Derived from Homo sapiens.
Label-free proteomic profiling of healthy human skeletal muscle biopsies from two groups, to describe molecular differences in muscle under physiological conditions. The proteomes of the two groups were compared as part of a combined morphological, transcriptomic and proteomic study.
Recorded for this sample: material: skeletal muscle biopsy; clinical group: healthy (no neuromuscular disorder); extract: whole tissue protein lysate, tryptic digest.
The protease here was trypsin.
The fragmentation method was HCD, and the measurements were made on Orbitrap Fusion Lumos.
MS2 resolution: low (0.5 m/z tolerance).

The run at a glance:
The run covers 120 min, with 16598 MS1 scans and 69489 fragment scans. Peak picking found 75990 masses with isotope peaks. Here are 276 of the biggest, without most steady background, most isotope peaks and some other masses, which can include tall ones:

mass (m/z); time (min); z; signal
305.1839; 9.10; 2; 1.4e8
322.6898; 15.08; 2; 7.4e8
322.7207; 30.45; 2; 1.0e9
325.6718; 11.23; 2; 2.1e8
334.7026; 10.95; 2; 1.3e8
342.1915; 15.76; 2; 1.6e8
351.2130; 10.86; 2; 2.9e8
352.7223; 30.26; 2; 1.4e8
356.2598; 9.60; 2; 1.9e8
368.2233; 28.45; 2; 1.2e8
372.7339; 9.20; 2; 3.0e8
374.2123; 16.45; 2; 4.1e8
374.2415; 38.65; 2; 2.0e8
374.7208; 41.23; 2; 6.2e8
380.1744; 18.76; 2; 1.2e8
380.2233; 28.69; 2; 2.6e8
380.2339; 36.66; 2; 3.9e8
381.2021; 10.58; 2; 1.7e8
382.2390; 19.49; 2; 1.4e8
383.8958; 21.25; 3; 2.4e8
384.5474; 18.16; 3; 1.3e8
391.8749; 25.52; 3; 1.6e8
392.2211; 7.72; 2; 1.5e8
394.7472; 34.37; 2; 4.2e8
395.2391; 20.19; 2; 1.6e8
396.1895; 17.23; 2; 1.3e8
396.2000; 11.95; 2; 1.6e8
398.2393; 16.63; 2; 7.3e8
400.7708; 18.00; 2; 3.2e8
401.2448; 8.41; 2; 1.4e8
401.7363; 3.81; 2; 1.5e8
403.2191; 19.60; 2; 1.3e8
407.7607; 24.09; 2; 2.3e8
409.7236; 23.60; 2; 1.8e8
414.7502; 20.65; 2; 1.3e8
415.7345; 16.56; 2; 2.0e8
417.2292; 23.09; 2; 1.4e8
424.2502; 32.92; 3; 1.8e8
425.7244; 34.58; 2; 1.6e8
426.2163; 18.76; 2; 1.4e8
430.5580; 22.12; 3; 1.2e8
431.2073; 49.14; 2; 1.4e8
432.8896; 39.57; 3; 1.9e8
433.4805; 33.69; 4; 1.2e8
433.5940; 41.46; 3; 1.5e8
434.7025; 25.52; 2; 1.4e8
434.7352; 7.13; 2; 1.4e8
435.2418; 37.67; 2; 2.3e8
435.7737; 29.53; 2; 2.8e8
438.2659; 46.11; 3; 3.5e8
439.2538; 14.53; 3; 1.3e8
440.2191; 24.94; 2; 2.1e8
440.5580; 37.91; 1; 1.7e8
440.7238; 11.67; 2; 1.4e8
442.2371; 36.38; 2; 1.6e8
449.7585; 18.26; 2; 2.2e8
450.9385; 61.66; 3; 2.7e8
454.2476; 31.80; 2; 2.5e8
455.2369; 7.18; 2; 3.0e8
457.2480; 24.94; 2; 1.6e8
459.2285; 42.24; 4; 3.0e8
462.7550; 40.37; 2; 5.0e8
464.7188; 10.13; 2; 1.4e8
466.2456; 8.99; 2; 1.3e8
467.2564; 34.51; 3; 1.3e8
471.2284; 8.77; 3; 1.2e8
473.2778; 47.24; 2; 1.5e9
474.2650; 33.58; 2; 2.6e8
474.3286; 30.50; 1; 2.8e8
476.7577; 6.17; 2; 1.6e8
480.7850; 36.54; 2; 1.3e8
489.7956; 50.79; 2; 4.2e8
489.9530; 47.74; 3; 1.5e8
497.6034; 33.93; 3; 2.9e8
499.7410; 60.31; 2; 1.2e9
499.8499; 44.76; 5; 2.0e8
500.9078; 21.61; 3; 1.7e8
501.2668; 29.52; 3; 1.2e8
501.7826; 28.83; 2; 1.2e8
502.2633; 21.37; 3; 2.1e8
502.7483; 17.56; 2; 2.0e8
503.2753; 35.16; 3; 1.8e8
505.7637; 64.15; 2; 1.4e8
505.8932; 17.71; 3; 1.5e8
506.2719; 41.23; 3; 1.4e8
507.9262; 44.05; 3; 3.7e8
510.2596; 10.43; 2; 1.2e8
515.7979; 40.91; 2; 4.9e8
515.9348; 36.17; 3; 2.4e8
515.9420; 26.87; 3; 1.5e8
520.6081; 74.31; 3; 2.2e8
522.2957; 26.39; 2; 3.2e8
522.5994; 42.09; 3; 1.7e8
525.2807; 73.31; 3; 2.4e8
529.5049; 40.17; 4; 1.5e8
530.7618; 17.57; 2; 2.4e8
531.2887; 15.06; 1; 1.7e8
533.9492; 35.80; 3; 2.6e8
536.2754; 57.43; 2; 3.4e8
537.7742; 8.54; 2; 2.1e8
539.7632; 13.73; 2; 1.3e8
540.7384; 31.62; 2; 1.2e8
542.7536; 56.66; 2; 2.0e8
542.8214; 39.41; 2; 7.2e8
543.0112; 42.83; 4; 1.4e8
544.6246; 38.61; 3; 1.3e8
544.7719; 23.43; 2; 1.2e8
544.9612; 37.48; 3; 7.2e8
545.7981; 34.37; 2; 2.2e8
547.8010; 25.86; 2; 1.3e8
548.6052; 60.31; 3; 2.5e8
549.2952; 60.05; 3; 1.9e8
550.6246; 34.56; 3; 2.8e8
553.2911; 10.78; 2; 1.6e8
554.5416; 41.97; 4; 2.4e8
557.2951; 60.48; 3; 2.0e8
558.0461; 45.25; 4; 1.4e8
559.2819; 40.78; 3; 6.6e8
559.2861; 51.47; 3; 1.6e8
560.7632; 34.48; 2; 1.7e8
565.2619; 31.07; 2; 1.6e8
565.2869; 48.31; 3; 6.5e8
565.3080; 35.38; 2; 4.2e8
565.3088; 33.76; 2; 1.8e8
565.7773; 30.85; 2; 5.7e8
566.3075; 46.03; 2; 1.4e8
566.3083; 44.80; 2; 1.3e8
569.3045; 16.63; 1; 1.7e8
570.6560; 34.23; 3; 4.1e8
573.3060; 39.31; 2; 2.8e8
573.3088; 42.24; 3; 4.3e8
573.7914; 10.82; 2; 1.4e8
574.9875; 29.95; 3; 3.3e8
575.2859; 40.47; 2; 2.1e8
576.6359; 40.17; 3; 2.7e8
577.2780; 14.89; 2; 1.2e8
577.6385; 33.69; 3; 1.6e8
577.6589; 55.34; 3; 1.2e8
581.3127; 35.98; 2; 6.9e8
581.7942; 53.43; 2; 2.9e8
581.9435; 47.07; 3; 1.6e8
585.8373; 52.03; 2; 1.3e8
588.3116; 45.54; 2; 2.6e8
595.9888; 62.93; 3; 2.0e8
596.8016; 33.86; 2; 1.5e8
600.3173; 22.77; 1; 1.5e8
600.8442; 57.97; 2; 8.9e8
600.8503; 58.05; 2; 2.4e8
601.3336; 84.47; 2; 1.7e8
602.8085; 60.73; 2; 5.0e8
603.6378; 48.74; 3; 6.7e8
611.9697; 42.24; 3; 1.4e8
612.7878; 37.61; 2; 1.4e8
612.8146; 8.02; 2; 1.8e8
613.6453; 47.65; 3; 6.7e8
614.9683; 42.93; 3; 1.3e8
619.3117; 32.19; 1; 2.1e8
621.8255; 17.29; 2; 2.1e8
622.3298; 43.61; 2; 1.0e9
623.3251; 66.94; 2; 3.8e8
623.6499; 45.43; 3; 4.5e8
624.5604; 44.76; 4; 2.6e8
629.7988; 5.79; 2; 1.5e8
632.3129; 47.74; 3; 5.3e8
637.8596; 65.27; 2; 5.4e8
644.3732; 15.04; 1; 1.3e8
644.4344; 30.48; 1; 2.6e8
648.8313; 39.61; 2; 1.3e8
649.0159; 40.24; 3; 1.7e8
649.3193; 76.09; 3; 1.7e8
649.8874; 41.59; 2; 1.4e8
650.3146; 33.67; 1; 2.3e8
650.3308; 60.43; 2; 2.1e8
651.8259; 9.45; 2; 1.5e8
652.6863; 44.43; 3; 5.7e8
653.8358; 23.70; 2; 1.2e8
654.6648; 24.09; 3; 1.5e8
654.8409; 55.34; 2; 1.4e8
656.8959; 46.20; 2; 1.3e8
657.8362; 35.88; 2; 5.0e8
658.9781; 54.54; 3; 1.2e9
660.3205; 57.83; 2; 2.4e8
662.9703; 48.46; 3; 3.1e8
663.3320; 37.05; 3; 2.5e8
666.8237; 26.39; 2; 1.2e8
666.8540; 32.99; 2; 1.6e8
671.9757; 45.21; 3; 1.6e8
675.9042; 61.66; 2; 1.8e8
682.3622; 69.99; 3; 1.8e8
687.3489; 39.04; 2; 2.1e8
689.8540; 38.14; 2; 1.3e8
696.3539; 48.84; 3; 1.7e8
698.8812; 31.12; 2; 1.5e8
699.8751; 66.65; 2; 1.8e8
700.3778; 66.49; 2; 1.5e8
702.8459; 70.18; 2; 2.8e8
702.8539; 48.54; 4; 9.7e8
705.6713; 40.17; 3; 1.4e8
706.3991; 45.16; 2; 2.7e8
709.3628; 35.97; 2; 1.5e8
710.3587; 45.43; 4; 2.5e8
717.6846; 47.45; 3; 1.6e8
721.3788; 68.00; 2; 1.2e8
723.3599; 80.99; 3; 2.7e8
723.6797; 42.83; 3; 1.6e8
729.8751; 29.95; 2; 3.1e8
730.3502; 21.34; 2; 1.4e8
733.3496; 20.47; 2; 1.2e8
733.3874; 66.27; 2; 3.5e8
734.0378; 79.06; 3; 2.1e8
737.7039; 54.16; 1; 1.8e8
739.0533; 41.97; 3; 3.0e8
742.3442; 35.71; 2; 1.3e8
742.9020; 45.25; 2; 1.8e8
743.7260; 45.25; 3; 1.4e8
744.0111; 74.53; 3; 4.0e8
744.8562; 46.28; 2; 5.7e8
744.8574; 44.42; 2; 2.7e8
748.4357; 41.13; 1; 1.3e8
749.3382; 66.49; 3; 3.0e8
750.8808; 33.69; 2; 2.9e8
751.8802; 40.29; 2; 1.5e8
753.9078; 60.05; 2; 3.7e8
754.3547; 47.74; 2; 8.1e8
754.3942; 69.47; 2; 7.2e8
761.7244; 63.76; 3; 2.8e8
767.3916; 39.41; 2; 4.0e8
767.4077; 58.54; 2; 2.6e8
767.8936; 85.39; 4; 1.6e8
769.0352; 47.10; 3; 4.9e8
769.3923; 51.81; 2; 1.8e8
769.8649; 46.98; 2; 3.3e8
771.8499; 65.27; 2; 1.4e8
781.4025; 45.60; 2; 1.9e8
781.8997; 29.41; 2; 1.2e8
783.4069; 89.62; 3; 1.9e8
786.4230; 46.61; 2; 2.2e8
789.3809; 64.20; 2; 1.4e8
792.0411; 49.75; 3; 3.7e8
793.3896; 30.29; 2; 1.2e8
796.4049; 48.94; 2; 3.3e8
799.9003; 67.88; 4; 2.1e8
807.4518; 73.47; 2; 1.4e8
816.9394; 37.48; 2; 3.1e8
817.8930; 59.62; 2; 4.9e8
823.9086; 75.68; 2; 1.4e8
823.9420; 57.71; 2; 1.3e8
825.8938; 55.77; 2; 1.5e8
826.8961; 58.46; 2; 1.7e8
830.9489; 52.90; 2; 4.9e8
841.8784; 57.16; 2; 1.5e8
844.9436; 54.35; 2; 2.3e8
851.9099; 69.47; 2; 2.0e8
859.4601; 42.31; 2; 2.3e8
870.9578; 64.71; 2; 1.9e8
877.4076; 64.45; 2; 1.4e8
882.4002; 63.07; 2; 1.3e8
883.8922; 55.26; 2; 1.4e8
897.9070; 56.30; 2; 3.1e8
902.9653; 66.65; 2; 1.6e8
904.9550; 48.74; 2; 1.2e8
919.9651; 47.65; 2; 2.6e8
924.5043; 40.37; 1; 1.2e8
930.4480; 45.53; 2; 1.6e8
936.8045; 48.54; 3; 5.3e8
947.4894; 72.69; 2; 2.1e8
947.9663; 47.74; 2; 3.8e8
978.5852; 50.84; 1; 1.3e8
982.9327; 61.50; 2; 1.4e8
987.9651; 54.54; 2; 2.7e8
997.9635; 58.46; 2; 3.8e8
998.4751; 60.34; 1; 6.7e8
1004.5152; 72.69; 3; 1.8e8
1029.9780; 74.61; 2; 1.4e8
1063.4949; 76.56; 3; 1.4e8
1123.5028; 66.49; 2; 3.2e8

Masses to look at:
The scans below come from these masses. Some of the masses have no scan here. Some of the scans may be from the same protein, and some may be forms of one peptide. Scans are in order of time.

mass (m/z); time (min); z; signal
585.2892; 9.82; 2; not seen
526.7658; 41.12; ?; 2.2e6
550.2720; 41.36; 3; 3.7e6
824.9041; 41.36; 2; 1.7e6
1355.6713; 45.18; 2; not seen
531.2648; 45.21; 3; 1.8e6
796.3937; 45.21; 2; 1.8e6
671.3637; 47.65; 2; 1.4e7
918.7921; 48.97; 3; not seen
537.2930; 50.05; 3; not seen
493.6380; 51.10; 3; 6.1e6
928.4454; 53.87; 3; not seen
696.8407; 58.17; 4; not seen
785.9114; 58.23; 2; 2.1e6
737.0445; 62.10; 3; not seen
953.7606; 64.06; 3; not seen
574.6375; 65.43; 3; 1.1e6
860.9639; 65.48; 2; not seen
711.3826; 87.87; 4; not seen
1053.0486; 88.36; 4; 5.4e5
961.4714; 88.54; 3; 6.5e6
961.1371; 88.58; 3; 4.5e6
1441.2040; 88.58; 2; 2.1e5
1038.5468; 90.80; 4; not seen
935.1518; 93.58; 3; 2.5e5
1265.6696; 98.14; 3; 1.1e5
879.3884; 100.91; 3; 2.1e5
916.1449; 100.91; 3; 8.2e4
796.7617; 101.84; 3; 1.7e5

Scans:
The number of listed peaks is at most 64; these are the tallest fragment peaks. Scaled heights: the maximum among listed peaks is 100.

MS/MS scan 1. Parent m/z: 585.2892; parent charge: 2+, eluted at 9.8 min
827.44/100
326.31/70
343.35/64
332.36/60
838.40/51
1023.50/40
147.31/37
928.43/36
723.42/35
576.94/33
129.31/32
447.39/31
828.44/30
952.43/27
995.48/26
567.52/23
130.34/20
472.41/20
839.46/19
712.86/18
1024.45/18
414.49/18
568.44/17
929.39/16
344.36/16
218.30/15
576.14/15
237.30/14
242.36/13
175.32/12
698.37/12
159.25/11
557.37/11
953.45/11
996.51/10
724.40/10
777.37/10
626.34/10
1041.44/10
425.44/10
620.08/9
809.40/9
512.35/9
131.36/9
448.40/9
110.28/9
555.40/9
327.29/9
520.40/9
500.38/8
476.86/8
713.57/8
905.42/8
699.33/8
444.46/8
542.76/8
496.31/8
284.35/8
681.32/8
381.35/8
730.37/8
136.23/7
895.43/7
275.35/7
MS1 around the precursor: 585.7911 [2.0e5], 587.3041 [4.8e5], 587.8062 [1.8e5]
Rank 1: WRPPADDGGAK, 99%
Protein: Titin (TTN, Q8WZ42)
Fragment assignments: 827.44 is y9, 326.31 is b2-NH3, 343.35 is b2, 332.36 is y4, 838.40 is b7, 1023.50 is b10, 147.31 is y1, 723.42 is b6, 447.39 is y5, 828.44 is y9 M+1, 952.43 is b9, 995.48 is a10, 839.46 is b7 M+1, 1024.45 is b10 M+1, 414.49 is y9(2+), 218.30 is y2, 953.45 is b9 M+1, 724.40 is b6 M+1, 809.40 is y9-H2O, 448.40 is y5 M+1, 520.40 is b4-NH3, 730.37 is y8, 895.43 is b8, 275.35 is y3

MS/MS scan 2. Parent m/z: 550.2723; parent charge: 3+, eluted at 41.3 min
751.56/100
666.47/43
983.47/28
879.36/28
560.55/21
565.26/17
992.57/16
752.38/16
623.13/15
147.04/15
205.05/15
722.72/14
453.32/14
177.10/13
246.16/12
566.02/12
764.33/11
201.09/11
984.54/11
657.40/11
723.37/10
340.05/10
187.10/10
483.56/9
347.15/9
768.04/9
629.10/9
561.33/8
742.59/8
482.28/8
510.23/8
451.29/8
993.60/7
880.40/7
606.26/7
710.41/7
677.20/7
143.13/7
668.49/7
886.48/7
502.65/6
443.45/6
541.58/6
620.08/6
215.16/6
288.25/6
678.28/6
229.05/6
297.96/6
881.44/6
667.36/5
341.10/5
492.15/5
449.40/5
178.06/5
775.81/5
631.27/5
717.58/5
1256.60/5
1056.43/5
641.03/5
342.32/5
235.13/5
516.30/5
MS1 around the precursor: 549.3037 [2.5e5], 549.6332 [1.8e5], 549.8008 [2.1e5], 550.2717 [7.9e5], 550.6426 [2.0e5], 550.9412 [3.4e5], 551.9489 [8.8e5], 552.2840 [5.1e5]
Rank 1: FGISDHIDSAC(cam)VTVK, 99%
Protein: Titin (TTN, Q8WZ42)
Fragment assignments: 751.56 is y14(2+), 666.47 is y12(2+), 879.36 is y8, 565.26 is y10(2+), 992.57 is y9, 623.13 is y11(2+), 147.04 is y1, 205.05 is b2, 722.72 is y13(2+), 177.10 is a2, 246.16 is y2, 764.33 is y7, 657.40 is y12-H2O(2+) or b6, 187.10 is b2-H2O, 347.15 is y3, 482.28 is y13(3+), 993.60 is y9 M+1, 880.40 is y8 M+1, 606.26 is y5, 677.20 is y6, 443.45 is b8(2+), 229.05 is y2-NH3, 492.15 is a5

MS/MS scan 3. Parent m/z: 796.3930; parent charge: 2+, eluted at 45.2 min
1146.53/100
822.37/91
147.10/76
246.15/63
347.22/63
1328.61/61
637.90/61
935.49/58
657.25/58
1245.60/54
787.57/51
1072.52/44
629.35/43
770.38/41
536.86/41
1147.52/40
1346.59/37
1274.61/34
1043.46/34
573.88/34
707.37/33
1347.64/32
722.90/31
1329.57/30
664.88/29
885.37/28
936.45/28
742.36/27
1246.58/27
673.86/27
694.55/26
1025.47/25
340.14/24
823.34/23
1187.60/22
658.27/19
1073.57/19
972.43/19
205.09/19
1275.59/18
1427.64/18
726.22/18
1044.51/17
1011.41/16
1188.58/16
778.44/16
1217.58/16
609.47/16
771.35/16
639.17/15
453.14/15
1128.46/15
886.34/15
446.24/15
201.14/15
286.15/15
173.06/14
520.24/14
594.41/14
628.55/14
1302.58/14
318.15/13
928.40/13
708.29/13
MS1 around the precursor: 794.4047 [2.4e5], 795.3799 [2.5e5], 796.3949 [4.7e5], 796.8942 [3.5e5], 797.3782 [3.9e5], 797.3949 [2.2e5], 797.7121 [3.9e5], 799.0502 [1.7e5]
Relative to scan 2, the neutral mass is about 57.02 Da lighter. The peaks in common include scan 2's b2, y1, y2 and y3. Moved by the same mass, divided by the ion's charge: scan 2's y7 to 707.37, y8 to 822.37, y9 to 935.49, y10(2+) to 536.86, y11(2+) to 594.41.
Rank 1: FGISDHIDSACVTVK, 99%
Protein: Titin (TTN, Q8WZ42)
Fragment assignments: 1146.53 is b11, 822.37 is y8, 147.10 is y1, 246.15 is y2, 347.22 is y3, 1328.61 is b13-H2O, 637.90 is y12(2+), 935.49 is y9, 657.25 is b6, 1245.60 is b12, 787.57 is prec-H2O(2+), 1072.52 is y10, 770.38 is b7, 536.86 is y10(2+), 1147.52 is b11 M+1, 1346.59 is b13, 1274.61 is y12, 1043.46 is b10, 573.88 is b11(2+), 707.37 is y7, 1347.64 is b13 M+1, 722.90 is y14(2+), 1329.57 is b13-H2O M+1, 885.37 is b8, 936.45 is y9 M+1, 742.36 is a7, 1246.58 is b12 M+1, 673.86 is b13(2+), 694.55 is y13(2+), 1025.47 is b10-H2O, 823.34 is y8 M+1, 1187.60 is y11, 658.27 is b6 M+1, 1073.57 is y10 M+1, 972.43 is b9, 205.09 is b2, 1275.59 is y12 M+1, 1427.64 is b14-H2O or y14-NH3, 1044.51 is b10 M+1, 1188.58 is y11 M+1, 1217.58 is a12, 771.35 is b7 M+1, 1128.46 is b11-H2O, 886.34 is b8 M+1, 446.24 is y4, 520.24 is b5, 594.41 is y11(2+), 318.15 is b3, 708.29 is y7 M+1

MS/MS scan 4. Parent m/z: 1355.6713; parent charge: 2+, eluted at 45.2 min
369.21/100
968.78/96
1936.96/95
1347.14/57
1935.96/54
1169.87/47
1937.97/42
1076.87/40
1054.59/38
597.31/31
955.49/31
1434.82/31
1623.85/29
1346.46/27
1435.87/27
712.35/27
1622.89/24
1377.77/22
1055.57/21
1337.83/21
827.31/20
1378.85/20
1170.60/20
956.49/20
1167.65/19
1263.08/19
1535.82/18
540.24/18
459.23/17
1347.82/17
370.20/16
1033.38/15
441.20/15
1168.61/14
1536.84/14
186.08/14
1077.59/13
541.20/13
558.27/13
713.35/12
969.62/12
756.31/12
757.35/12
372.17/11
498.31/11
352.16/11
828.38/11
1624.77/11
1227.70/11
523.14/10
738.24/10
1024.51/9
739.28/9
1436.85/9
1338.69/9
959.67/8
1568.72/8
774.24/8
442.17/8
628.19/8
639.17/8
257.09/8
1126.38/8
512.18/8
Rank 1: NAADSVSEPSESTGPIIVKDDVEPPR isolated at M+1, 99%
Protein: Titin (TTN, Q8WZ42)
Fragment assignments: 369.21 is y3, 968.78 is y18(2+), 1347.14 is prec-NH3(2+), 1935.96 is y18, 1169.87 is y22(2+), 1076.87 is y20(2+), 1054.59 is y9, 597.31 is y5, 955.49 is y8, 1434.82 is y13, 1623.85 is y15 M+1, 1346.46 is prec-H2O(2+), 1435.87 is y13 M+1, 712.35 is y6, 1622.89 is y15, 1377.77 is y12, 1055.57 is y9 M+1, 827.31 is y7, 1378.85 is y12 M+1, 956.49 is y8 M+1, 1167.65 is y10, 1263.08 is y24(2+), 1535.82 is y14, 540.24 is b6-H2O, 459.23 is b5, 370.20 is y3 M+1, 441.20 is b5-H2O, 1168.61 is y10 M+1, 1536.84 is y14 M+1, 186.08 is b2, 558.27 is b6, 713.35 is y6 M+1, 756.31 is b8-H2O, 372.17 is b4, 498.31 is y4, 352.16 is y3-NH3, 828.38 is y7 M+1, 959.67 is y18-H2O(2+), 774.24 is b8, 628.19 is b7-NH3, 257.09 is b3, 1126.38 is y21(2+)

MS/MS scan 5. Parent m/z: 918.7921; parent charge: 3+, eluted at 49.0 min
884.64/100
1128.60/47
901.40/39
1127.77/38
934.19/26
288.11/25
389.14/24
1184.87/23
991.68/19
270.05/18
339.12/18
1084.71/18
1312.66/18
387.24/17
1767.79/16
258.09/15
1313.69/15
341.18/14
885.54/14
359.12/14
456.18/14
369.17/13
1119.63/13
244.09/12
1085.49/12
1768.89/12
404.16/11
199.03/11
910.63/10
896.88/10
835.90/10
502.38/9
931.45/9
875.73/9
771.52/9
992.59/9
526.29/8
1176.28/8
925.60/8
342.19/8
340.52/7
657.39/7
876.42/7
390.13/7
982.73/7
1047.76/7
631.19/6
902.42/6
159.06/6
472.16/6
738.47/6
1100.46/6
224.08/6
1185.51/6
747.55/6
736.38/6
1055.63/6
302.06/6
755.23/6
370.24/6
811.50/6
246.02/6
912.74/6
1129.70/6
Rank 1: ESAVLSWDVPENDGGAPVKNYHIEK, 90%
Protein: Titin (TTN, Q8WZ42)
Fragment assignments: 884.64 is y16(2+), 1127.77 is y9, 934.19 is y17(2+), 288.11 is b3, 389.14 is y3, 1184.87 is y21(2+), 991.68 is y18(2+), 270.05 is b3-H2O, 1084.71 is y19(2+) or b10, 1312.66 is y12, 387.24 is b4, 1767.79 is y16, 258.09 is y2-H2O, 1313.69 is y12 M+1, 359.12 is a4, 369.17 is b4-H2O, 1768.89 is y16 M+1, 199.03 is b2-H2O, 835.90 is y15(2+), 931.45 is y7, 771.52 is y14(2+), 526.29 is y4, 390.13 is y3 M+1, 159.06 is imm W, 1185.51 is a11, 755.23 is b7-H2O

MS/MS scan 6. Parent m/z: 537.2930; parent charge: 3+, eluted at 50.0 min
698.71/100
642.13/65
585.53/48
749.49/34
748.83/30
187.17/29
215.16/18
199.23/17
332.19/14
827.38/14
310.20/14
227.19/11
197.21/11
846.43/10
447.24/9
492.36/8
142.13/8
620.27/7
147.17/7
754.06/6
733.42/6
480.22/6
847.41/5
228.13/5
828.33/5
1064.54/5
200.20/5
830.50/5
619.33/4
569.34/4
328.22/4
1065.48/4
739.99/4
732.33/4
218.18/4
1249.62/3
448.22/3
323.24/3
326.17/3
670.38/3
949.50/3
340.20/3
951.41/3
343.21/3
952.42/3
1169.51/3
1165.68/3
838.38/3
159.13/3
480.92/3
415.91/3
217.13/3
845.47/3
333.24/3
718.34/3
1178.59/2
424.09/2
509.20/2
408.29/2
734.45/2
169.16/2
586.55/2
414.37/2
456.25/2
Against scan 1, the neutral mass is about 440.29 Da heavier. The peaks in common include scan 1's y1, y2, y4, y5, y9 and y9(2+).
Rank 1: ITLLWRPPADDGGAK, 99%
Protein: Titin (TTN, Q8WZ42)
Fragment assignments: 698.71 is y13(2+), 642.13 is y12(2+), 585.53 is y11(2+), 748.83 is y14(2+), 187.17 is a2, 215.16 is b2, 332.19 is y4, 827.38 is y9, 310.20 is b3-H2O, 197.21 is b2-H2O, 447.24 is y5, 492.36 is y10(2+), 147.17 is y1, 828.33 is y9 M+1, 328.22 is b3, 732.33 is b14(2+), 218.18 is y2, 448.22 is y5 M+1, 1169.51 is y11, 159.13 is imm W, 414.37 is y9(2+)

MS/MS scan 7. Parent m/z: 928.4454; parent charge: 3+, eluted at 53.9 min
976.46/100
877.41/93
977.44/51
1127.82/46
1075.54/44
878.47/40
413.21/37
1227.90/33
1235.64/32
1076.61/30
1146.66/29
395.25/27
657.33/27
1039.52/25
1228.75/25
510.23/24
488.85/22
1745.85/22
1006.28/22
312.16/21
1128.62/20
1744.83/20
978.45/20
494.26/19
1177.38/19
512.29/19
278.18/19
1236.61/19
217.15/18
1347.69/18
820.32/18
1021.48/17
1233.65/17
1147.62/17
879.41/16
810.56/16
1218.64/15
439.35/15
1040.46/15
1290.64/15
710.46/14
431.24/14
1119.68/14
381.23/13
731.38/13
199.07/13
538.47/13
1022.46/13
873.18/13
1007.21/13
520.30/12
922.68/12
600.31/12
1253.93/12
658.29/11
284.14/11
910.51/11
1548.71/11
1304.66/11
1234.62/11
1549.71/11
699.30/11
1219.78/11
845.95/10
Rank 1: ESITVGWHEPVSNGGSAVVGYHLEMK, 90%
Protein: Titin (TTN, Q8WZ42)
Fragment assignments: 976.46 is y8, 877.41 is y7, 977.44 is y8 M+1, 1127.82 is y21(2+), 1075.54 is y9, 878.47 is y7 M+1, 413.21 is b4-H2O, 1227.90 is y23(2+), 1235.64 is b11, 1076.61 is y9 M+1, 1146.66 is y10, 657.33 is y5, 1039.52 is b9, 488.85 is y8(2+), 1745.85 is y17 M+1, 1006.28 is y19(2+), 312.16 is b3-H2O, 1744.83 is y17, 1177.38 is y22(2+), 512.29 is b5-H2O, 278.18 is y2, 1236.61 is b11 M+1, 217.15 is b2, 1347.69 is y13, 820.32 is y6, 1021.48 is b9-H2O, 1233.65 is y11, 1147.62 is y10 M+1, 810.56 is b16-H2O(2+), 439.35 is y7(2+), 1040.46 is b9 M+1, 1290.64 is y12, 431.24 is b4, 731.38 is y14(2+), 199.07 is b2-H2O, 538.47 is y9(2+), 1022.46 is b9-H2O M+1, 873.18 is y17(2+), 520.30 is y4, 922.68 is prec-H2O(3+), 1253.93 is b24(2+), 658.29 is y5 M+1, 910.51 is b8, 1548.71 is y15, 1304.66 is b12-H2O, 1234.62 is y11 M+1, 1549.71 is y15 M+1, 845.95 is b17-H2O(2+)

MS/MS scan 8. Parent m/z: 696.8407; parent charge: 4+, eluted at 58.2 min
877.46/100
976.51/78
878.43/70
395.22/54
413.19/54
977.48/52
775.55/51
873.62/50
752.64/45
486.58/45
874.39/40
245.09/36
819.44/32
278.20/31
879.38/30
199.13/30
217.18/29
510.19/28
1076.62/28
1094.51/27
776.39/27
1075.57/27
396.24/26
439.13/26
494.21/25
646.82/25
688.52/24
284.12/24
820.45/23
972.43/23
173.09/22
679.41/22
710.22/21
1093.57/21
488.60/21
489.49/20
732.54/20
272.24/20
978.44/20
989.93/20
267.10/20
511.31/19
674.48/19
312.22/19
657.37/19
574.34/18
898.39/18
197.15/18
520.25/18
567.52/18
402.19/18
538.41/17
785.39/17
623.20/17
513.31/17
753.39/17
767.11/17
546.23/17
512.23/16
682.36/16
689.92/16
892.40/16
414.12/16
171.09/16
Relative to scan 7, this peptide measures about 1.02 Da heavier. Shared peaks include scan 7's y2, y5, y6, y7, y8, y9, y9(2+) and y17(2+).
Rank 1: ESITVGWHEPVSN(deam)GGSAVVGYHLEMK, 85%; else another sequence or form, 15%
Protein: Titin (TTN, Q8WZ42)
Fragment assignments: 877.46 is y7, 976.51 is y8, 878.43 is y7 M+1, 413.19 is b4-H2O, 977.48 is y8 M+1, 775.55 is y15(2+), 873.62 is y17(2+), 752.64 is y21(3+), 819.44 is y23(3+), 278.20 is y2, 199.13 is b2-H2O, 217.18 is b2, 1075.57 is y9, 820.45 is y6, 674.48 is y13(2+), 312.22 is b3-H2O, 657.37 is y5, 520.25 is y4 or b9(2+), 538.41 is y9(2+), 414.12 is b4-H2O M+1

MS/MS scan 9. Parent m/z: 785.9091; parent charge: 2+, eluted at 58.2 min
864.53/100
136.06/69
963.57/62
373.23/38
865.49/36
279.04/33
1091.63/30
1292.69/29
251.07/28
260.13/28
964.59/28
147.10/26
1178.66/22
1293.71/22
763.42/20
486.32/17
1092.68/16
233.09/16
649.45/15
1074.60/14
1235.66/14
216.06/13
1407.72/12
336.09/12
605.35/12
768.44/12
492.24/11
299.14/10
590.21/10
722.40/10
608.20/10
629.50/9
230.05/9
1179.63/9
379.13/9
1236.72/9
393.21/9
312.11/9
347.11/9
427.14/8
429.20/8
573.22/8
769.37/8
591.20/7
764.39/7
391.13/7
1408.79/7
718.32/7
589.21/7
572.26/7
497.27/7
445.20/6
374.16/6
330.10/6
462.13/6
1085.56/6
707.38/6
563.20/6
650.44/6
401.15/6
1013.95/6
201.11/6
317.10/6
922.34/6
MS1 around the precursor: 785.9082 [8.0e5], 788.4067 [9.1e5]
Rank 1: YDGGSQVTNYILLK, 99%
Protein: Titin (TTN, Q8WZ42)
Fragment assignments: 864.53 is y7, 963.57 is y8, 373.23 is y3, 865.49 is y7 M+1, 279.04 is b2, 1091.63 is y9, 1292.69 is y12, 251.07 is a2, 260.13 is y2, 964.59 is y8 M+1, 147.10 is y1, 1178.66 is y10, 1293.71 is y12 M+1, 763.42 is y6, 486.32 is y4, 1092.68 is y9 M+1, 649.45 is y5, 1074.60 is y9-NH3, 1235.66 is y11, 1407.72 is y13, 336.09 is b3, 590.21 is b6-H2O, 608.20 is b6, 1179.63 is y10 M+1, 1236.72 is y11 M+1, 393.21 is b4, 764.39 is y6 M+1, 1408.79 is y13 M+1, 374.16 is y3 M+1, 462.13 is b5-H2O, 1085.56 is b10, 707.38 is b7, 650.44 is y5 M+1, 922.34 is b9

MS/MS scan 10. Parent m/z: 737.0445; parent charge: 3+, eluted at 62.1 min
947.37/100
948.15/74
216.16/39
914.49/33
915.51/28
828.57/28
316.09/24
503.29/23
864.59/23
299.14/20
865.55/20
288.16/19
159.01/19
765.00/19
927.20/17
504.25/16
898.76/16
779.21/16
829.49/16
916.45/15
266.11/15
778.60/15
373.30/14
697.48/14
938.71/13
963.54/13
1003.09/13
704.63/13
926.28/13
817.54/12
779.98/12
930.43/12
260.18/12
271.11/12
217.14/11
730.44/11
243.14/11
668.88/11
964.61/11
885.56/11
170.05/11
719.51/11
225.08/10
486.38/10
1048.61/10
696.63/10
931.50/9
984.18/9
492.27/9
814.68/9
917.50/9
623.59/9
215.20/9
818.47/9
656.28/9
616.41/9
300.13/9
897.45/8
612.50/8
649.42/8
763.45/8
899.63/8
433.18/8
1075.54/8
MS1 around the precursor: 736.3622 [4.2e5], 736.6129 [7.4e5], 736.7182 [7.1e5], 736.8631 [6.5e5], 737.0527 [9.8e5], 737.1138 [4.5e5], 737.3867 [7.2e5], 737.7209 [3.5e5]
Relative to scan 9, the neutral mass is about 638.31 Da heavier. Shared peaks include that scan's y2, y3, y4, y5, y6, y7 and y8.
Rank 1: WEPPKYDGGSQ(deam)VTNYILLK, 65%; else WEPPKYDGGSQVTN(deam)YILLK, 20%; else another sequence or form, 15%
Protein: Titin (TTN, Q8WZ42)
Fragment assignments under the best match: 947.37 is y17(2+), 316.09 is b2, 864.59 is y7, 288.16 is a2, 373.30 is y3, 963.54 is y8, 260.18 is y2, 243.14 is y2-NH3, 486.38 is y4, 492.27 is b4-H2O, 649.42 is y5, 763.45 is y6, 1075.54 is y9-NH3

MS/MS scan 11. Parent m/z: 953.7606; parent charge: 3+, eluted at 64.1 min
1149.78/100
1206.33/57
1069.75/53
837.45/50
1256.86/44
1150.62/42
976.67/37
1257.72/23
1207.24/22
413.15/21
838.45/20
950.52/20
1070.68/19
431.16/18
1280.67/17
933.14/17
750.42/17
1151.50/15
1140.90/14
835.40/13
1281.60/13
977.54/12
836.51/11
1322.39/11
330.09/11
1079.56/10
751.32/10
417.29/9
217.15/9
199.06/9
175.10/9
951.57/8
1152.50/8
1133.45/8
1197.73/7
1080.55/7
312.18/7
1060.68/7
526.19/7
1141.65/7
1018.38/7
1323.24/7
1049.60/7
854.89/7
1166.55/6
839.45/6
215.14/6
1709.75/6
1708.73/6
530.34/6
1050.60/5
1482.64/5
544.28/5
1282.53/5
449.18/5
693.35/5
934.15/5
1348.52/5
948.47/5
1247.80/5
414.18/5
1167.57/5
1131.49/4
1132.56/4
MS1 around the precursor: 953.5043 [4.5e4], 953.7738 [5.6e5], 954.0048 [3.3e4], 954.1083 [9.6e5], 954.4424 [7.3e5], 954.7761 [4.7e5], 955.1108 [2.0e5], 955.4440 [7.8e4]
Rank 1: ESMTLC(cam)WSRPESDGGSEISGYIIER, 90%
Protein: Titin (TTN, Q8WZ42)
Fragment assignments: 1149.78 is y20(2+), 1206.33 is y21(2+), 1069.75 is y19(2+), 837.45 is y7, 1256.86 is y22(2+), 976.67 is y18(2+), 838.45 is y7 M+1, 950.52 is y8, 431.16 is b4-H2O, 1280.67 is y12, 933.14 is y17(2+), 750.42 is y6, 1281.60 is y12 M+1, 1322.39 is y23(2+), 330.09 is b3-H2O, 1079.56 is y9, 751.32 is y6 M+1, 417.29 is y3, 217.15 is b2, 199.06 is b2-H2O, 175.10 is y1, 951.57 is y8 M+1, 1133.45 is b9-H2O, 1080.55 is y9 M+1, 1060.68 is y19-H2O(2+), 854.89 is y16(2+), 1166.55 is y10, 1709.75 is y16 M+1, 1708.73 is y16, 530.34 is y4, 1482.64 is y14, 544.28 is b5-H2O, 449.18 is b4, 693.35 is y5, 1247.80 is y22-H2O(2+), 1167.57 is y10 M+1

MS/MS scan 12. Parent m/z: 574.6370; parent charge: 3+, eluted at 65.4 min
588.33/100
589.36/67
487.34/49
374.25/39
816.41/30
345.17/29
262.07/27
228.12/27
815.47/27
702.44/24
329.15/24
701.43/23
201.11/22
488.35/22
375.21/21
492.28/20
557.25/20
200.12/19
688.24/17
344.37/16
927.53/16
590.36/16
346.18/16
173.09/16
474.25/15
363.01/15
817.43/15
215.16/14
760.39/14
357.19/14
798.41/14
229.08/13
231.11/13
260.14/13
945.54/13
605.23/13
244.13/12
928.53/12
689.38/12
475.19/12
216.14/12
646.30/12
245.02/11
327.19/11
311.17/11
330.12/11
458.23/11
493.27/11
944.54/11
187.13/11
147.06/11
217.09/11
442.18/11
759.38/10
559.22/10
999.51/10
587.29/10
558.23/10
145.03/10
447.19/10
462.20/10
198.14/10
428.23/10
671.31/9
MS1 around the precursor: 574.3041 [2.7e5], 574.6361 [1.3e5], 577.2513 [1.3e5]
Rank 1: FNTEITAEN(deam)LTINLK, 85%; else another sequence or form, 15%
Protein: Titin (TTN, Q8WZ42)
Fragment assignments: 588.33 is y5, 487.34 is y4, 374.25 is y3, 816.41 is y7, 345.17 is b3-H2O, 262.07 is b2, 701.43 is y6, 488.35 is y4 M+1, 492.28 is b4, 817.43 is y7 M+1, 357.19 is y3-NH3, 260.14 is y2, 945.54 is y8, 605.23 is b5, 244.13 is b2-H2O or y4(2+), 147.06 is y1, 759.38 is b7-H2O, 999.51 is y9-NH3, 587.29 is b5-H2O

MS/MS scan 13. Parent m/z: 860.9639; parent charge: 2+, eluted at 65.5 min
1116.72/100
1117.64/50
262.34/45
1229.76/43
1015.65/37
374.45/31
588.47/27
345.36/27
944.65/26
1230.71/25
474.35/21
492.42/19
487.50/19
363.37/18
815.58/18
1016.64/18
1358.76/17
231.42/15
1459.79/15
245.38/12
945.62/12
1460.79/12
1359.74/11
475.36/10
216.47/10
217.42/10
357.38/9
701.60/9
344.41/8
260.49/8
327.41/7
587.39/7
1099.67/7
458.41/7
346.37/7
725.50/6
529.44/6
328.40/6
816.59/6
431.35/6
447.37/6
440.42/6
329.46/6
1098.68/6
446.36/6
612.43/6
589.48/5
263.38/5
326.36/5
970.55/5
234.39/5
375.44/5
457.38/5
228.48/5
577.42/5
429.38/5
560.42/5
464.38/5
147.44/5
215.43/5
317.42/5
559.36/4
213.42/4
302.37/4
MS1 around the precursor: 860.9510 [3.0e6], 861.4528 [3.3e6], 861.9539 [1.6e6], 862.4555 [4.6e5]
Relative to scan 12, the neutral mass is about 0.98 Da lighter. Recurring here: that scan's b2, b4, y1, y2, y3, y4, y5 and y6.
Rank 1: FNTEITAENLTINLK, 99%
Protein: Titin (TTN, Q8WZ42)
Fragment assignments: 1116.72 is y10, 1117.64 is y10 M+1, 262.34 is b2, 1229.76 is y11, 1015.65 is y9, 374.45 is y3, 588.47 is y5, 345.36 is b3-H2O, 944.65 is y8, 1230.71 is y11 M+1, 474.35 is b4-H2O, 492.42 is b4, 487.50 is y4, 363.37 is b3, 815.58 is y7, 1016.64 is y9 M+1, 1358.76 is y12, 1459.79 is y13, 245.38 is b2-NH3, 945.62 is y8 M+1, 1460.79 is y13 M+1, 1359.74 is y12 M+1, 357.38 is y3-NH3, 701.60 is y6, 260.49 is y2, 587.39 is b5-H2O, 1099.67 is y10-NH3, 816.59 is y7 M+1, 1098.68 is y10-H2O, 589.48 is y5 M+1, 234.39 is a2, 375.44 is y3 M+1, 577.42 is a5, 464.38 is a4, 147.44 is y1

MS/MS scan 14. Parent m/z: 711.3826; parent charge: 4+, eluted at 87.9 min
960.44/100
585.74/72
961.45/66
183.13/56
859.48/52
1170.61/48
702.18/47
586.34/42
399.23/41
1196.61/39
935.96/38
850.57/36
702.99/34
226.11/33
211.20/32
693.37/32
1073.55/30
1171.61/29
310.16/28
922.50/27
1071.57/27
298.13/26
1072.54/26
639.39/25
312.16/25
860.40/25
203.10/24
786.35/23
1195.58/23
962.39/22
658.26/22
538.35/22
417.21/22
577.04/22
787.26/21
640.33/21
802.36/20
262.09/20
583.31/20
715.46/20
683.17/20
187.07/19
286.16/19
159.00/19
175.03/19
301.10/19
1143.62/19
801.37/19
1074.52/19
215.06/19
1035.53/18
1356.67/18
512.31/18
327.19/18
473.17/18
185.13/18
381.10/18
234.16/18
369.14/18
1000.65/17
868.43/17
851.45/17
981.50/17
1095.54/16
Rank 1: TTITIAWVKPLFDGGAPITGYTVEYK isolated at M+1, 90%
Protein: Titin (TTN, Q8WZ42)
Fragment assignments: 960.44 is y8, 585.74 is y10(2+), 961.45 is y8 M+1, 859.48 is y7, 1170.61 is y10, 399.23 is b4-H2O, 1073.55 is y9, 1171.61 is y10 M+1, 310.16 is y2, 298.13 is b3-H2O, 639.39 is y5, 860.40 is y7 M+1, 203.10 is b2, 538.35 is y4, 417.21 is b4, 802.36 is y6, 583.31 is b6-H2O, 159.00 is imm W, 175.03 is a2, 1143.62 is b22-H2O(2+), 1074.52 is y9 M+1, 512.31 is b5-H2O, 185.13 is b2-H2O, 868.43 is b8-H2O

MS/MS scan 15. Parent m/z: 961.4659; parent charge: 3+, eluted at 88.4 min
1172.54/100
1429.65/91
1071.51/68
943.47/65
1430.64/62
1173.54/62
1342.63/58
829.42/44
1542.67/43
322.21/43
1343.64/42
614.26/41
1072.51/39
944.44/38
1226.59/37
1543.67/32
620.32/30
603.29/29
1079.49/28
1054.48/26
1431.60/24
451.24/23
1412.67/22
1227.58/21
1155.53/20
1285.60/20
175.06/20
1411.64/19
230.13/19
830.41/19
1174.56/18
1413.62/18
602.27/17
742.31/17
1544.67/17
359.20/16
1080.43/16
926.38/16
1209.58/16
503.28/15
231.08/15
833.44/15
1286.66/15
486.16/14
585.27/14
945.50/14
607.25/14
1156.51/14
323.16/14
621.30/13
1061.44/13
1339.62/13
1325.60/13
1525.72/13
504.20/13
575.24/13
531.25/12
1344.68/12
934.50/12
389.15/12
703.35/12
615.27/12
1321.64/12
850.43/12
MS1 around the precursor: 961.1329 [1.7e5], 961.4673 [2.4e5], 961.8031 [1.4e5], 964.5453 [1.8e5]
Rank 1: ASFTNVTETQFIISGLTQNSQYEFR isolated at M+1, 30%; else ASFTNVTETQFIISGLTQN(deam)SQYEFR, 30%; else ASFTNVTETQFIISGLTQ(deam)NSQYEFR, 20%; else another sequence or form, 20%
Protein: Titin (TTN, Q8WZ42), if the peptide is right
Fragment assignments under the best match: 1172.54 is y9, 1429.65 is y12, 1071.51 is y8, 943.47 is y7, 1430.64 is y12 M+1, 1173.54 is y9 M+1, 1342.63 is y11, 829.42 is y6, 1542.67 is y13, 322.21 is y2, 1343.64 is y11 M+1, 614.26 is y4, 1072.51 is y8 M+1, 944.44 is y7 M+1, 1226.59 is b11, 1543.67 is y13 M+1, 620.32 is b6, 603.29 is b6-NH3, 1079.49 is b10, 1054.48 is y8-NH3, 451.24 is y3, 1412.67 is y12-NH3, 1227.58 is b11 M+1, 1155.53 is y9-NH3, 1285.60 is y10, 175.06 is y1, 1411.64 is y12-H2O, 830.41 is y6 M+1, 1413.62 is y12-NH3 M+1, 602.27 is b6-H2O, 742.31 is y5, 1080.43 is b10 M+1, 926.38 is y7-NH3, 1209.58 is b11-NH3, 503.28 is b5-H2O, 833.44 is b8-NH3, 1286.66 is y10 M+1, 1156.51 is y9-NH3 M+1, 621.30 is b6 M+1, 1061.44 is b10-H2O or b20-H2O(2+), 1339.62 is b12, 1325.60 is y11-NH3, 1525.72 is y13-NH3, 934.50 is b9-NH3, 389.15 is b4-H2O, 703.35 is b7-H2O, 615.27 is y4 M+1, 1321.64 is b12-H2O, 850.43 is b8

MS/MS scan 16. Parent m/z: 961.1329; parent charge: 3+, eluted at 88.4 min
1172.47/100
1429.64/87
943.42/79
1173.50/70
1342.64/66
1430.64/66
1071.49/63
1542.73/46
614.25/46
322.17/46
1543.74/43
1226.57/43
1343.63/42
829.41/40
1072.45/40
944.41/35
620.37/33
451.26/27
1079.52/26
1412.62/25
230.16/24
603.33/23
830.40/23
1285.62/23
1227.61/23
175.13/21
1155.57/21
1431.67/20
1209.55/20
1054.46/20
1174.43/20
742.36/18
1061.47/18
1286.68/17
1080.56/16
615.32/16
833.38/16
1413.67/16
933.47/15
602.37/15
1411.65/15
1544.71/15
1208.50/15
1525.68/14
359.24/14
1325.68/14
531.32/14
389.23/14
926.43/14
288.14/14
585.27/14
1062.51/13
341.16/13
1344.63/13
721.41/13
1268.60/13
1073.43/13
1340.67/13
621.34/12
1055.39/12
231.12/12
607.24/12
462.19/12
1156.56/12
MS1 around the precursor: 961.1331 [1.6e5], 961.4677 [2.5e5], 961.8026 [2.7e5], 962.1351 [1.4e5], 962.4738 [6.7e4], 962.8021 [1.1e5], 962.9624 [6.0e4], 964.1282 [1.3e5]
Rank 1: ASFTNVTETQFIISGLTQNSQYEFR, 90%
Protein: Titin (TTN, Q8WZ42)
Fragment assignments: 1172.47 is y9, 1429.64 is y12, 943.42 is y7, 1173.50 is y9 M+1, 1342.64 is y11, 1430.64 is y12 M+1, 1071.49 is y8, 1542.73 is y13, 614.25 is y4, 322.17 is y2, 1543.74 is y13 M+1, 1226.57 is b11, 1343.63 is y11 M+1, 829.41 is y6, 1072.45 is y8 M+1, 944.41 is y7 M+1, 620.37 is b6, 451.26 is y3, 1079.52 is b10, 1412.62 is y12-NH3, 603.33 is b6-NH3, 830.40 is y6 M+1, 1285.62 is y10, 1227.61 is b11 M+1, 175.13 is y1, 1155.57 is y9-NH3, 1209.55 is b11-NH3, 1054.46 is y8-NH3, 742.36 is y5, 1061.47 is b10-H2O, 1286.68 is y10 M+1, 1080.56 is b10 M+1, 615.32 is y4 M+1, 833.38 is b8-NH3, 1413.67 is y12-NH3 M+1, 933.47 is b9-H2O, 602.37 is b6-H2O, 1411.65 is y12-H2O, 1208.50 is b11-H2O, 1525.68 is y13-NH3, 1325.68 is y11-NH3, 389.23 is b4-H2O, 926.43 is y7-NH3, 288.14 is b3-H2O, 721.41 is b7, 1268.60 is y10-NH3, 621.34 is b6 M+1, 1055.39 is y8-NH3 M+1, 1156.56 is y9-NH3 M+1

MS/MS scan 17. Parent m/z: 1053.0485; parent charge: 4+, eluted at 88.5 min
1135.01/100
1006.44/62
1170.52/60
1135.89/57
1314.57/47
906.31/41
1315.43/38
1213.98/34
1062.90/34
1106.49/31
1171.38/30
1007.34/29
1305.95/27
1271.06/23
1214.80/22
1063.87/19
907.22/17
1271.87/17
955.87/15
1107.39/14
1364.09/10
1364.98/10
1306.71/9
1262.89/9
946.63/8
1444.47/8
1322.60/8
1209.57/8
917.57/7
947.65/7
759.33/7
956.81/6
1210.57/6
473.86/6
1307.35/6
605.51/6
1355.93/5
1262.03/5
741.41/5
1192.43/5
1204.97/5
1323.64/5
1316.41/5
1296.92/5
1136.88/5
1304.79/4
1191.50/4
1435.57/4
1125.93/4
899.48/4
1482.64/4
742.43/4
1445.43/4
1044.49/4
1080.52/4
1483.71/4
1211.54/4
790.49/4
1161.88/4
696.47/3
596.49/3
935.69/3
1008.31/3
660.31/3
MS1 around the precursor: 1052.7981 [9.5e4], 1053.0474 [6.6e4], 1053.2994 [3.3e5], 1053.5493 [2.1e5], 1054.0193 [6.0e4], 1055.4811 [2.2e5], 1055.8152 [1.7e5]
Rank 1: EASKEDVGTYELC(cam)VSN(deam)SAGSITVPITIIVLDRPGPPGPIR, 45%; else another sequence or form, 55%
Protein: Titin (TTN, Q8WZ42), if the peptide is right
Fragment assignments: 1135.01 is y22(2+), 1006.44 is y19(2+), 1170.52 is y23(2+), 1314.57 is y26(2+), 906.31 is y17(2+), 1213.98 is y24(2+), 1062.90 is y20(2+), 1106.49 is y21(2+), 1305.95 is y26-H2O(2+), 1271.06 is y25(2+), 955.87 is y18(2+), 1364.09 is y27(2+), 946.63 is y9, 1444.47 is y28(2+), 1322.60 is b12, 1209.57 is b11, 917.57 is b9, 759.33 is b7, 1210.57 is b11 M+1, 473.86 is y9(2+), 605.51 is b11(2+), 1323.64 is b12 M+1, 899.48 is b9-H2O, 1482.64 is b13, 1080.52 is b10, 1483.71 is b13 M+1, 790.49 is y8, 660.31 is b6

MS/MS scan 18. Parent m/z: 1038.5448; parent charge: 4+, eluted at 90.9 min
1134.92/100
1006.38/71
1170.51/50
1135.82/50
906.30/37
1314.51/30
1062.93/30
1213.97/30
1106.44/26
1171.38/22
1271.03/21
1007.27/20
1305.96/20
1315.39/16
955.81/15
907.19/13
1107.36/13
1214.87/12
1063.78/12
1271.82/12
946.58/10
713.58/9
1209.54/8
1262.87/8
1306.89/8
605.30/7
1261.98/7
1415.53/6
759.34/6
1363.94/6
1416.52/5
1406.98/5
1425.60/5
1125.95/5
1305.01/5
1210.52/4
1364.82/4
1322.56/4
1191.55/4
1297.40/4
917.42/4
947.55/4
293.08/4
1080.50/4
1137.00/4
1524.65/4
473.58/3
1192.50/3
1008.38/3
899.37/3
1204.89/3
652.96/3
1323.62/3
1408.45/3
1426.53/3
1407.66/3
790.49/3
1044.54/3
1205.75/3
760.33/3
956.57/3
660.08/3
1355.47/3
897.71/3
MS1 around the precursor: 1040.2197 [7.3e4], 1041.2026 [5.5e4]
Rank 1: EASKEDVGTYELCVSNSAGSITVPITIIVLDRPGPPGPIR, 99%
Protein: Titin (TTN, Q8WZ42)
Fragment assignments: 1134.92 is y22(2+), 1006.38 is y19(2+), 1170.51 is y23(2+), 906.30 is y17(2+), 1314.51 is y26(2+), 1062.93 is y20(2+), 1213.97 is y24(2+), 1106.44 is y21(2+), 1271.03 is y25(2+), 955.81 is y18(2+), 946.58 is y9, 713.58 is b13(2+), 1209.54 is b11, 605.30 is b11(2+), 1415.53 is y28(2+), 759.34 is b7, 1363.94 is y27(2+), 1425.60 is b13, 1210.52 is b11 M+1, 1322.56 is b12, 1191.55 is b11-H2O, 917.42 is b9, 947.55 is y9 M+1, 1080.50 is b10, 1524.65 is b14, 899.37 is b9-H2O, 1323.62 is b12 M+1, 1426.53 is b13 M+1, 1407.66 is b13-H2O, 790.49 is y8, 1044.54 is y10-NH3, 760.33 is b7 M+1

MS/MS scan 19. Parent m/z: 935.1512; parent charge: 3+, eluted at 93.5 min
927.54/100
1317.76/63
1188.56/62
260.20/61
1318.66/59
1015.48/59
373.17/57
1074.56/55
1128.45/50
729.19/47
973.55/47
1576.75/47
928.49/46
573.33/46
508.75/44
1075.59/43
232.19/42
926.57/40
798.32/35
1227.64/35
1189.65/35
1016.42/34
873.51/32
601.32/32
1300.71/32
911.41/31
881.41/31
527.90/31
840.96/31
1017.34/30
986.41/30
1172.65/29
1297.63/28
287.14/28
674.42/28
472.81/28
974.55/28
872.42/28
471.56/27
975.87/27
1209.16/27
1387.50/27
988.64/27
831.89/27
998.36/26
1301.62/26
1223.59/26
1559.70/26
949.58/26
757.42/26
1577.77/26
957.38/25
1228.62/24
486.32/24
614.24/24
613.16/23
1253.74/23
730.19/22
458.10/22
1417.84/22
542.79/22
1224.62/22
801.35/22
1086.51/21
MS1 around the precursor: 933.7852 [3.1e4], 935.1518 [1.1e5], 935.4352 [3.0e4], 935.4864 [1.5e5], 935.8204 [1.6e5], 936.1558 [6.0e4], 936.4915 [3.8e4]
Rank 1: DDKELQTNALVC(cam)VENTTDLASILIK, 99%
Protein: Titin (TTN, Q8WZ42)
Fragment assignments: 1317.76 is y12, 1188.56 is y11, 260.20 is y2, 1318.66 is y12 M+1, 1015.48 is b9, 373.17 is y3, 1074.56 is y10, 1128.45 is b10, 729.19 is b6, 973.55 is y9, 1576.75 is y14, 573.33 is y5, 1075.59 is y10 M+1, 1227.64 is b11, 1189.65 is y11 M+1, 1016.42 is b9 M+1, 601.32 is b5, 287.14 is y5(2+), 472.81 is b8(2+), 974.55 is y9 M+1, 872.42 is y8, 1387.50 is b12, 998.36 is b9-NH3, 1223.59 is y22(2+), 1559.70 is y14-NH3, 757.42 is y7, 1577.77 is y14 M+1, 957.38 is b17-H2O(2+), 1228.62 is b11 M+1, 486.32 is y4, 614.24 is b11(2+), 730.19 is b6 M+1

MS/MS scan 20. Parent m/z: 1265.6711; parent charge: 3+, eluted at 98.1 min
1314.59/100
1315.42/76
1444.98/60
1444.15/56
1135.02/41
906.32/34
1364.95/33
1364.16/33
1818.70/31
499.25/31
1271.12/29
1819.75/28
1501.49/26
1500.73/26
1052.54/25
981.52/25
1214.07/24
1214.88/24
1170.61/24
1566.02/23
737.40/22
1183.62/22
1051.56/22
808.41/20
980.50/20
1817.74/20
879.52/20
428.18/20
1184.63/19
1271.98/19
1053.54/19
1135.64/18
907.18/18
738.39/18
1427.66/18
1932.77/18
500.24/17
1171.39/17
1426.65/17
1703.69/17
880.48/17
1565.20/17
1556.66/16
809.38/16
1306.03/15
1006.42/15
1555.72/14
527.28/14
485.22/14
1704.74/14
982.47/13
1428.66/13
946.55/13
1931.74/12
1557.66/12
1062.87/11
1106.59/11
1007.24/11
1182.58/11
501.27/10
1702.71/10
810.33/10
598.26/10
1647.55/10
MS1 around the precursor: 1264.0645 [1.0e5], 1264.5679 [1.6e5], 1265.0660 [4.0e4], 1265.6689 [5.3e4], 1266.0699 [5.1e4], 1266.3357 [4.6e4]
Rank 1: EDVGTYELC(cam)VSN(deam)SAGSITVPITIIVLDRPGPPGPIR isolated at M+1, 60%; else EDVGTYELC(cam)VSNSAGSITVPITIIVLDRPGPPGPIR isolated at M+2, 30%
Protein: Titin (TTN, Q8WZ42)
Fragment assignments under the best match: 1314.59 is y26(2+), 1444.15 is y28(2+), 1135.02 is y22(2+), 906.32 is y17(2+), 1364.16 is y27(2+), 1271.12 is y25(2+), 1500.73 is y29(2+), 1214.07 is y24(2+), 1170.61 is y23(2+), 1427.66 is a13, 1565.20 is y30(2+), 1006.42 is y19(2+), 946.55 is y9, 1062.87 is y20(2+), 1106.59 is y21(2+)

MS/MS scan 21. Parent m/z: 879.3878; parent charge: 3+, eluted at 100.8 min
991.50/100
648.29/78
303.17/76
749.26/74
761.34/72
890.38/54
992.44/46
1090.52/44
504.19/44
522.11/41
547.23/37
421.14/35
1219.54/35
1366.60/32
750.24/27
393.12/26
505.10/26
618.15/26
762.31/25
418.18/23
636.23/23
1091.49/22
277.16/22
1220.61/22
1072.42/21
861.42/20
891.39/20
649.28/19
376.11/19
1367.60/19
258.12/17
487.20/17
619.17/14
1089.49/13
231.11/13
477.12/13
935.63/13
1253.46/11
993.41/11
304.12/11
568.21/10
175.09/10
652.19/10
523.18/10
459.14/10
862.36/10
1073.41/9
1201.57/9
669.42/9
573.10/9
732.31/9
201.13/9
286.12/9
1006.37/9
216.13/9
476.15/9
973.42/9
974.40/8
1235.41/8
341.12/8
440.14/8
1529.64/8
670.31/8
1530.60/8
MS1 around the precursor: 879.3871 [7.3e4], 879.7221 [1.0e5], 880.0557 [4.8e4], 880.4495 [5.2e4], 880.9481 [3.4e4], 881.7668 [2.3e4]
Rank 1: C(cam)N(-nh3)YTNIQETYFEVTELTEDQR, 70%; else another sequence or form, 30%
Protein: Titin (TTN, Q8WZ42), if the peptide is right
Fragment assignments: 991.50 is y8, 648.29 is y5, 303.17 is y2, 749.26 is b6, 761.34 is y6, 890.38 is y7, 992.44 is y8 M+1, 1090.52 is y9, 504.19 is b4-H2O, 522.11 is b4, 547.23 is y4, 421.14 is b3, 1219.54 is y10, 1366.60 is y11, 750.24 is b6 M+1, 393.12 is a3, 618.15 is b5-H2O, 762.31 is y6 M+1, 418.18 is y3, 636.23 is b5, 1091.49 is y9 M+1, 1220.61 is y10 M+1, 1072.42 is y9-H2O, 891.39 is y7 M+1, 649.28 is y5 M+1, 1367.60 is y11 M+1, 258.12 is b2, 1089.49 is b9-H2O, 935.63 is y15-H2O(2+), 1253.46 is b10-NH3, 175.09 is y1, 523.18 is b4 M+1, 1073.41 is y9-H2O M+1, 1201.57 is y10-H2O, 732.31 is b6-NH3, 286.12 is y2-NH3, 1006.37 is b8, 973.42 is y8-H2O, 1529.64 is y12, 1530.60 is y12 M+1

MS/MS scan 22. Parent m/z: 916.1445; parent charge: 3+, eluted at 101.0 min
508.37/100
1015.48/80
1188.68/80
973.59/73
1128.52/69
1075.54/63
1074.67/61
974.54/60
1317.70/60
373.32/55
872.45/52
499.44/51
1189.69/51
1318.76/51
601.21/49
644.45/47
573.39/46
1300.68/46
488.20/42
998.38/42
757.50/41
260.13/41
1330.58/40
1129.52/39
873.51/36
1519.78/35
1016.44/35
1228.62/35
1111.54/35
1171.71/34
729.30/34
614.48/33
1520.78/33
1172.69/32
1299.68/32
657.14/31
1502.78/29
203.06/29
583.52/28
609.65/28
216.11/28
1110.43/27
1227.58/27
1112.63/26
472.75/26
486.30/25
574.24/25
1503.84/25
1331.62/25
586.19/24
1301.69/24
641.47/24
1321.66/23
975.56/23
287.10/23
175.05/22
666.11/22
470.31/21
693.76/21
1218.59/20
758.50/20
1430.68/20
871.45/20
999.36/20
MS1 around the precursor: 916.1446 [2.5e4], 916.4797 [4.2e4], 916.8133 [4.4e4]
Relative to scan 19, this peptide measures about 57.02 Da lighter. Shared peaks include scan 19's y5, y5(2+), y7, y8, y9, y10, y11 and y12. Shifted by that mass: that scan's b12 to 1330.58, y14 to 1519.78.
Rank 1: DDKELQTNALVCVENTTDLASILIK, 99%
Protein: Titin (TTN, Q8WZ42)
Fragment assignments: 508.37 is b9(2+), 1015.48 is b9, 1188.68 is y11, 973.59 is y9, 1128.52 is b10, 1074.67 is y10, 1317.70 is y12, 373.32 is y3, 872.45 is y8, 1189.69 is y11 M+1, 1318.76 is y12 M+1, 601.21 is b5, 644.45 is y6, 573.39 is y5, 1300.68 is b24(2+), 488.20 is b4, 757.50 is y7, 260.13 is y2, 1330.58 is b12, 1129.52 is b10 M+1, 873.51 is y8 M+1, 1519.78 is y14, 1016.44 is b9 M+1, 1111.54 is b10-NH3, 729.30 is b6, 614.48 is b11(2+), 1520.78 is y14 M+1, 1502.78 is y14-NH3, 203.06 is a2, 1227.58 is b11, 1112.63 is b10-NH3 M+1, 472.75 is b8(2+), 486.30 is y4, 1503.84 is y14-NH3 M+1, 1331.62 is b12 M+1, 287.10 is y5(2+), 666.11 is b12(2+), 758.50 is y7 M+1

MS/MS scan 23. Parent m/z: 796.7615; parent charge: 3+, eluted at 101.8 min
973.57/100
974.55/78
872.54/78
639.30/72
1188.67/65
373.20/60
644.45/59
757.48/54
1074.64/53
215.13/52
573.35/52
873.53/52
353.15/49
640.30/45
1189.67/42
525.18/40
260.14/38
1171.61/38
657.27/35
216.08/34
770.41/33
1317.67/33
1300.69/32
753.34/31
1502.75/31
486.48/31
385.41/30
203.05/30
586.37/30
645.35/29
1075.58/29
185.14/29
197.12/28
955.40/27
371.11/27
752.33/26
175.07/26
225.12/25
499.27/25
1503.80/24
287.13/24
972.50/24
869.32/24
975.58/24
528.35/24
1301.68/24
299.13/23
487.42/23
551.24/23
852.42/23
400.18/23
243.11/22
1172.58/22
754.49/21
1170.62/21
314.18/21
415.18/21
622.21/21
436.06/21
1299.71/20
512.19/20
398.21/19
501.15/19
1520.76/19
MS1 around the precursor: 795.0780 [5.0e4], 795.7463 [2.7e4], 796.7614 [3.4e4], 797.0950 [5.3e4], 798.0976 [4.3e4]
Against scan 22, this peptide measures about 358.15 Da lighter. Recurring here: scan 22's y5(2+), y6, y7, y8, y9, y10, y11 and y12. Shifted by that mass: that scan's b5 to 243.11 (b2 here), b6 to 371.11 (b3 here), b9 to 657.27 (b6 here), b10 to 770.41 (b7 here), b11 to 869.32 (b8 here).
Rank 1: ELQTNALVCVENTTDLASILIK, 99%
Protein: Titin (TTN, Q8WZ42)
Fragment assignments: 973.57 is y9, 974.55 is y9 M+1, 872.54 is y8, 639.30 is b6-H2O, 1188.67 is y11, 373.20 is y3, 644.45 is y6, 757.48 is y7, 1074.64 is y10, 215.13 is a2, 573.35 is y5, 873.53 is y8 M+1, 353.15 is b3-H2O, 1189.67 is y11 M+1, 260.14 is y2, 657.27 is b6, 770.41 is b7, 1317.67 is y12, 753.34 is b7-NH3, 486.48 is y4, 645.35 is y6 M+1, 1075.58 is y10 M+1, 955.40 is b9-NH3, 371.11 is b3, 752.33 is b7-H2O, 225.12 is b2-H2O, 287.13 is y5(2+), 972.50 is b9, 869.32 is b8, 852.42 is b8-NH3, 243.11 is b2, 1170.62 is y11-H2O, 1299.71 is y12-H2O

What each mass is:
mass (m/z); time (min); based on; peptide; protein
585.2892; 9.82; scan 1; WRPPADDGGAK; TTN
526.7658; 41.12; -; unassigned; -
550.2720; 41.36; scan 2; FGISDHIDSAC(cam)VTVK; TTN
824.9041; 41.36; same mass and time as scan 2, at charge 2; FGISDHIDSAC(cam)VTVK; TTN
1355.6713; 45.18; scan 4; NAADSVSEPSESTGPIIVKDDVEPPR isolated at M+1; TTN
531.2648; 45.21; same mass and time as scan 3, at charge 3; FGISDHIDSACVTVK; TTN
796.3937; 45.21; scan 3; FGISDHIDSACVTVK; TTN
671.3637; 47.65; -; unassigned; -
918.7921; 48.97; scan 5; ESAVLSWDVPENDGGAPVKNYHIEK; TTN
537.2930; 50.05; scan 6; ITLLWRPPADDGGAK; TTN
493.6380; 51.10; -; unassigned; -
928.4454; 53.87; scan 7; ESITVGWHEPVSNGGSAVVGYHLEMK; TTN
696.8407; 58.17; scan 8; ESITVGWHEPVSN(deam)GGSAVVGYHLEMK; TTN
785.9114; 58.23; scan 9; YDGGSQVTNYILLK; TTN
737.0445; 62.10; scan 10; WEPPKYDGGSQ(deam)VTNYILLK (site uncertain); TTN
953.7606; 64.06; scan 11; ESMTLC(cam)WSRPESDGGSEISGYIIER; TTN
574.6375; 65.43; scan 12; FNTEITAEN(deam)LTINLK; TTN
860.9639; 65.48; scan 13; FNTEITAENLTINLK; TTN
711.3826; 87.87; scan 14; TTITIAWVKPLFDGGAPITGYTVEYK isolated at M+1; TTN
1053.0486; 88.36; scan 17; EASKEDVGTYELC(cam)VSN(deam)SAGSITVPITIIVLDRPGPPGPIR (only a guess); TTN, if the peptide is right
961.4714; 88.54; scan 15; ASFTNVTETQFIISGLTQNSQYEFR isolated at M+1 (only a guess); TTN, if the peptide is right
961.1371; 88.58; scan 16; ASFTNVTETQFIISGLTQNSQYEFR; TTN
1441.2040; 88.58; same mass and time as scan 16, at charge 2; ASFTNVTETQFIISGLTQNSQYEFR; TTN
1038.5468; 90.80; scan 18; EASKEDVGTYELCVSNSAGSITVPITIIVLDRPGPPGPIR; TTN
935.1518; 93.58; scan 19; DDKELQTNALVC(cam)VENTTDLASILIK; TTN
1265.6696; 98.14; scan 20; EDVGTYELC(cam)VSN(deam)SAGSITVPITIIVLDRPGPPGPIR isolated at M+1 (uncertain); TTN
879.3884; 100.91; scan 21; C(cam)N(-nh3)YTNIQETYFEVTELTEDQR (uncertain); TTN, if the peptide is right
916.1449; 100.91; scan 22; DDKELQTNALVCVENTTDLASILIK; TTN
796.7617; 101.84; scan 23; ELQTNALVCVENTTDLASILIK; TTN

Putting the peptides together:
- Scans 1, 2, 3, 4, 5, 6, 7, 8, 9, 10, 11, 12, 13, 14, 16, 18, 19, 20, 22 and 23: 16 peptides of Titin (TTN, Q8WZ42). These scans cover residues 26383-26422, 26690-26715, 26924-26948, 27025-27050, 27219-27243, 27450-27464, 27518-27536, 27577-27591, 27611-27636, 27744-27768, 27836-27860 and 27910-27924 of its 34350 residues. Scans 15, 17 and 21 may belong here too.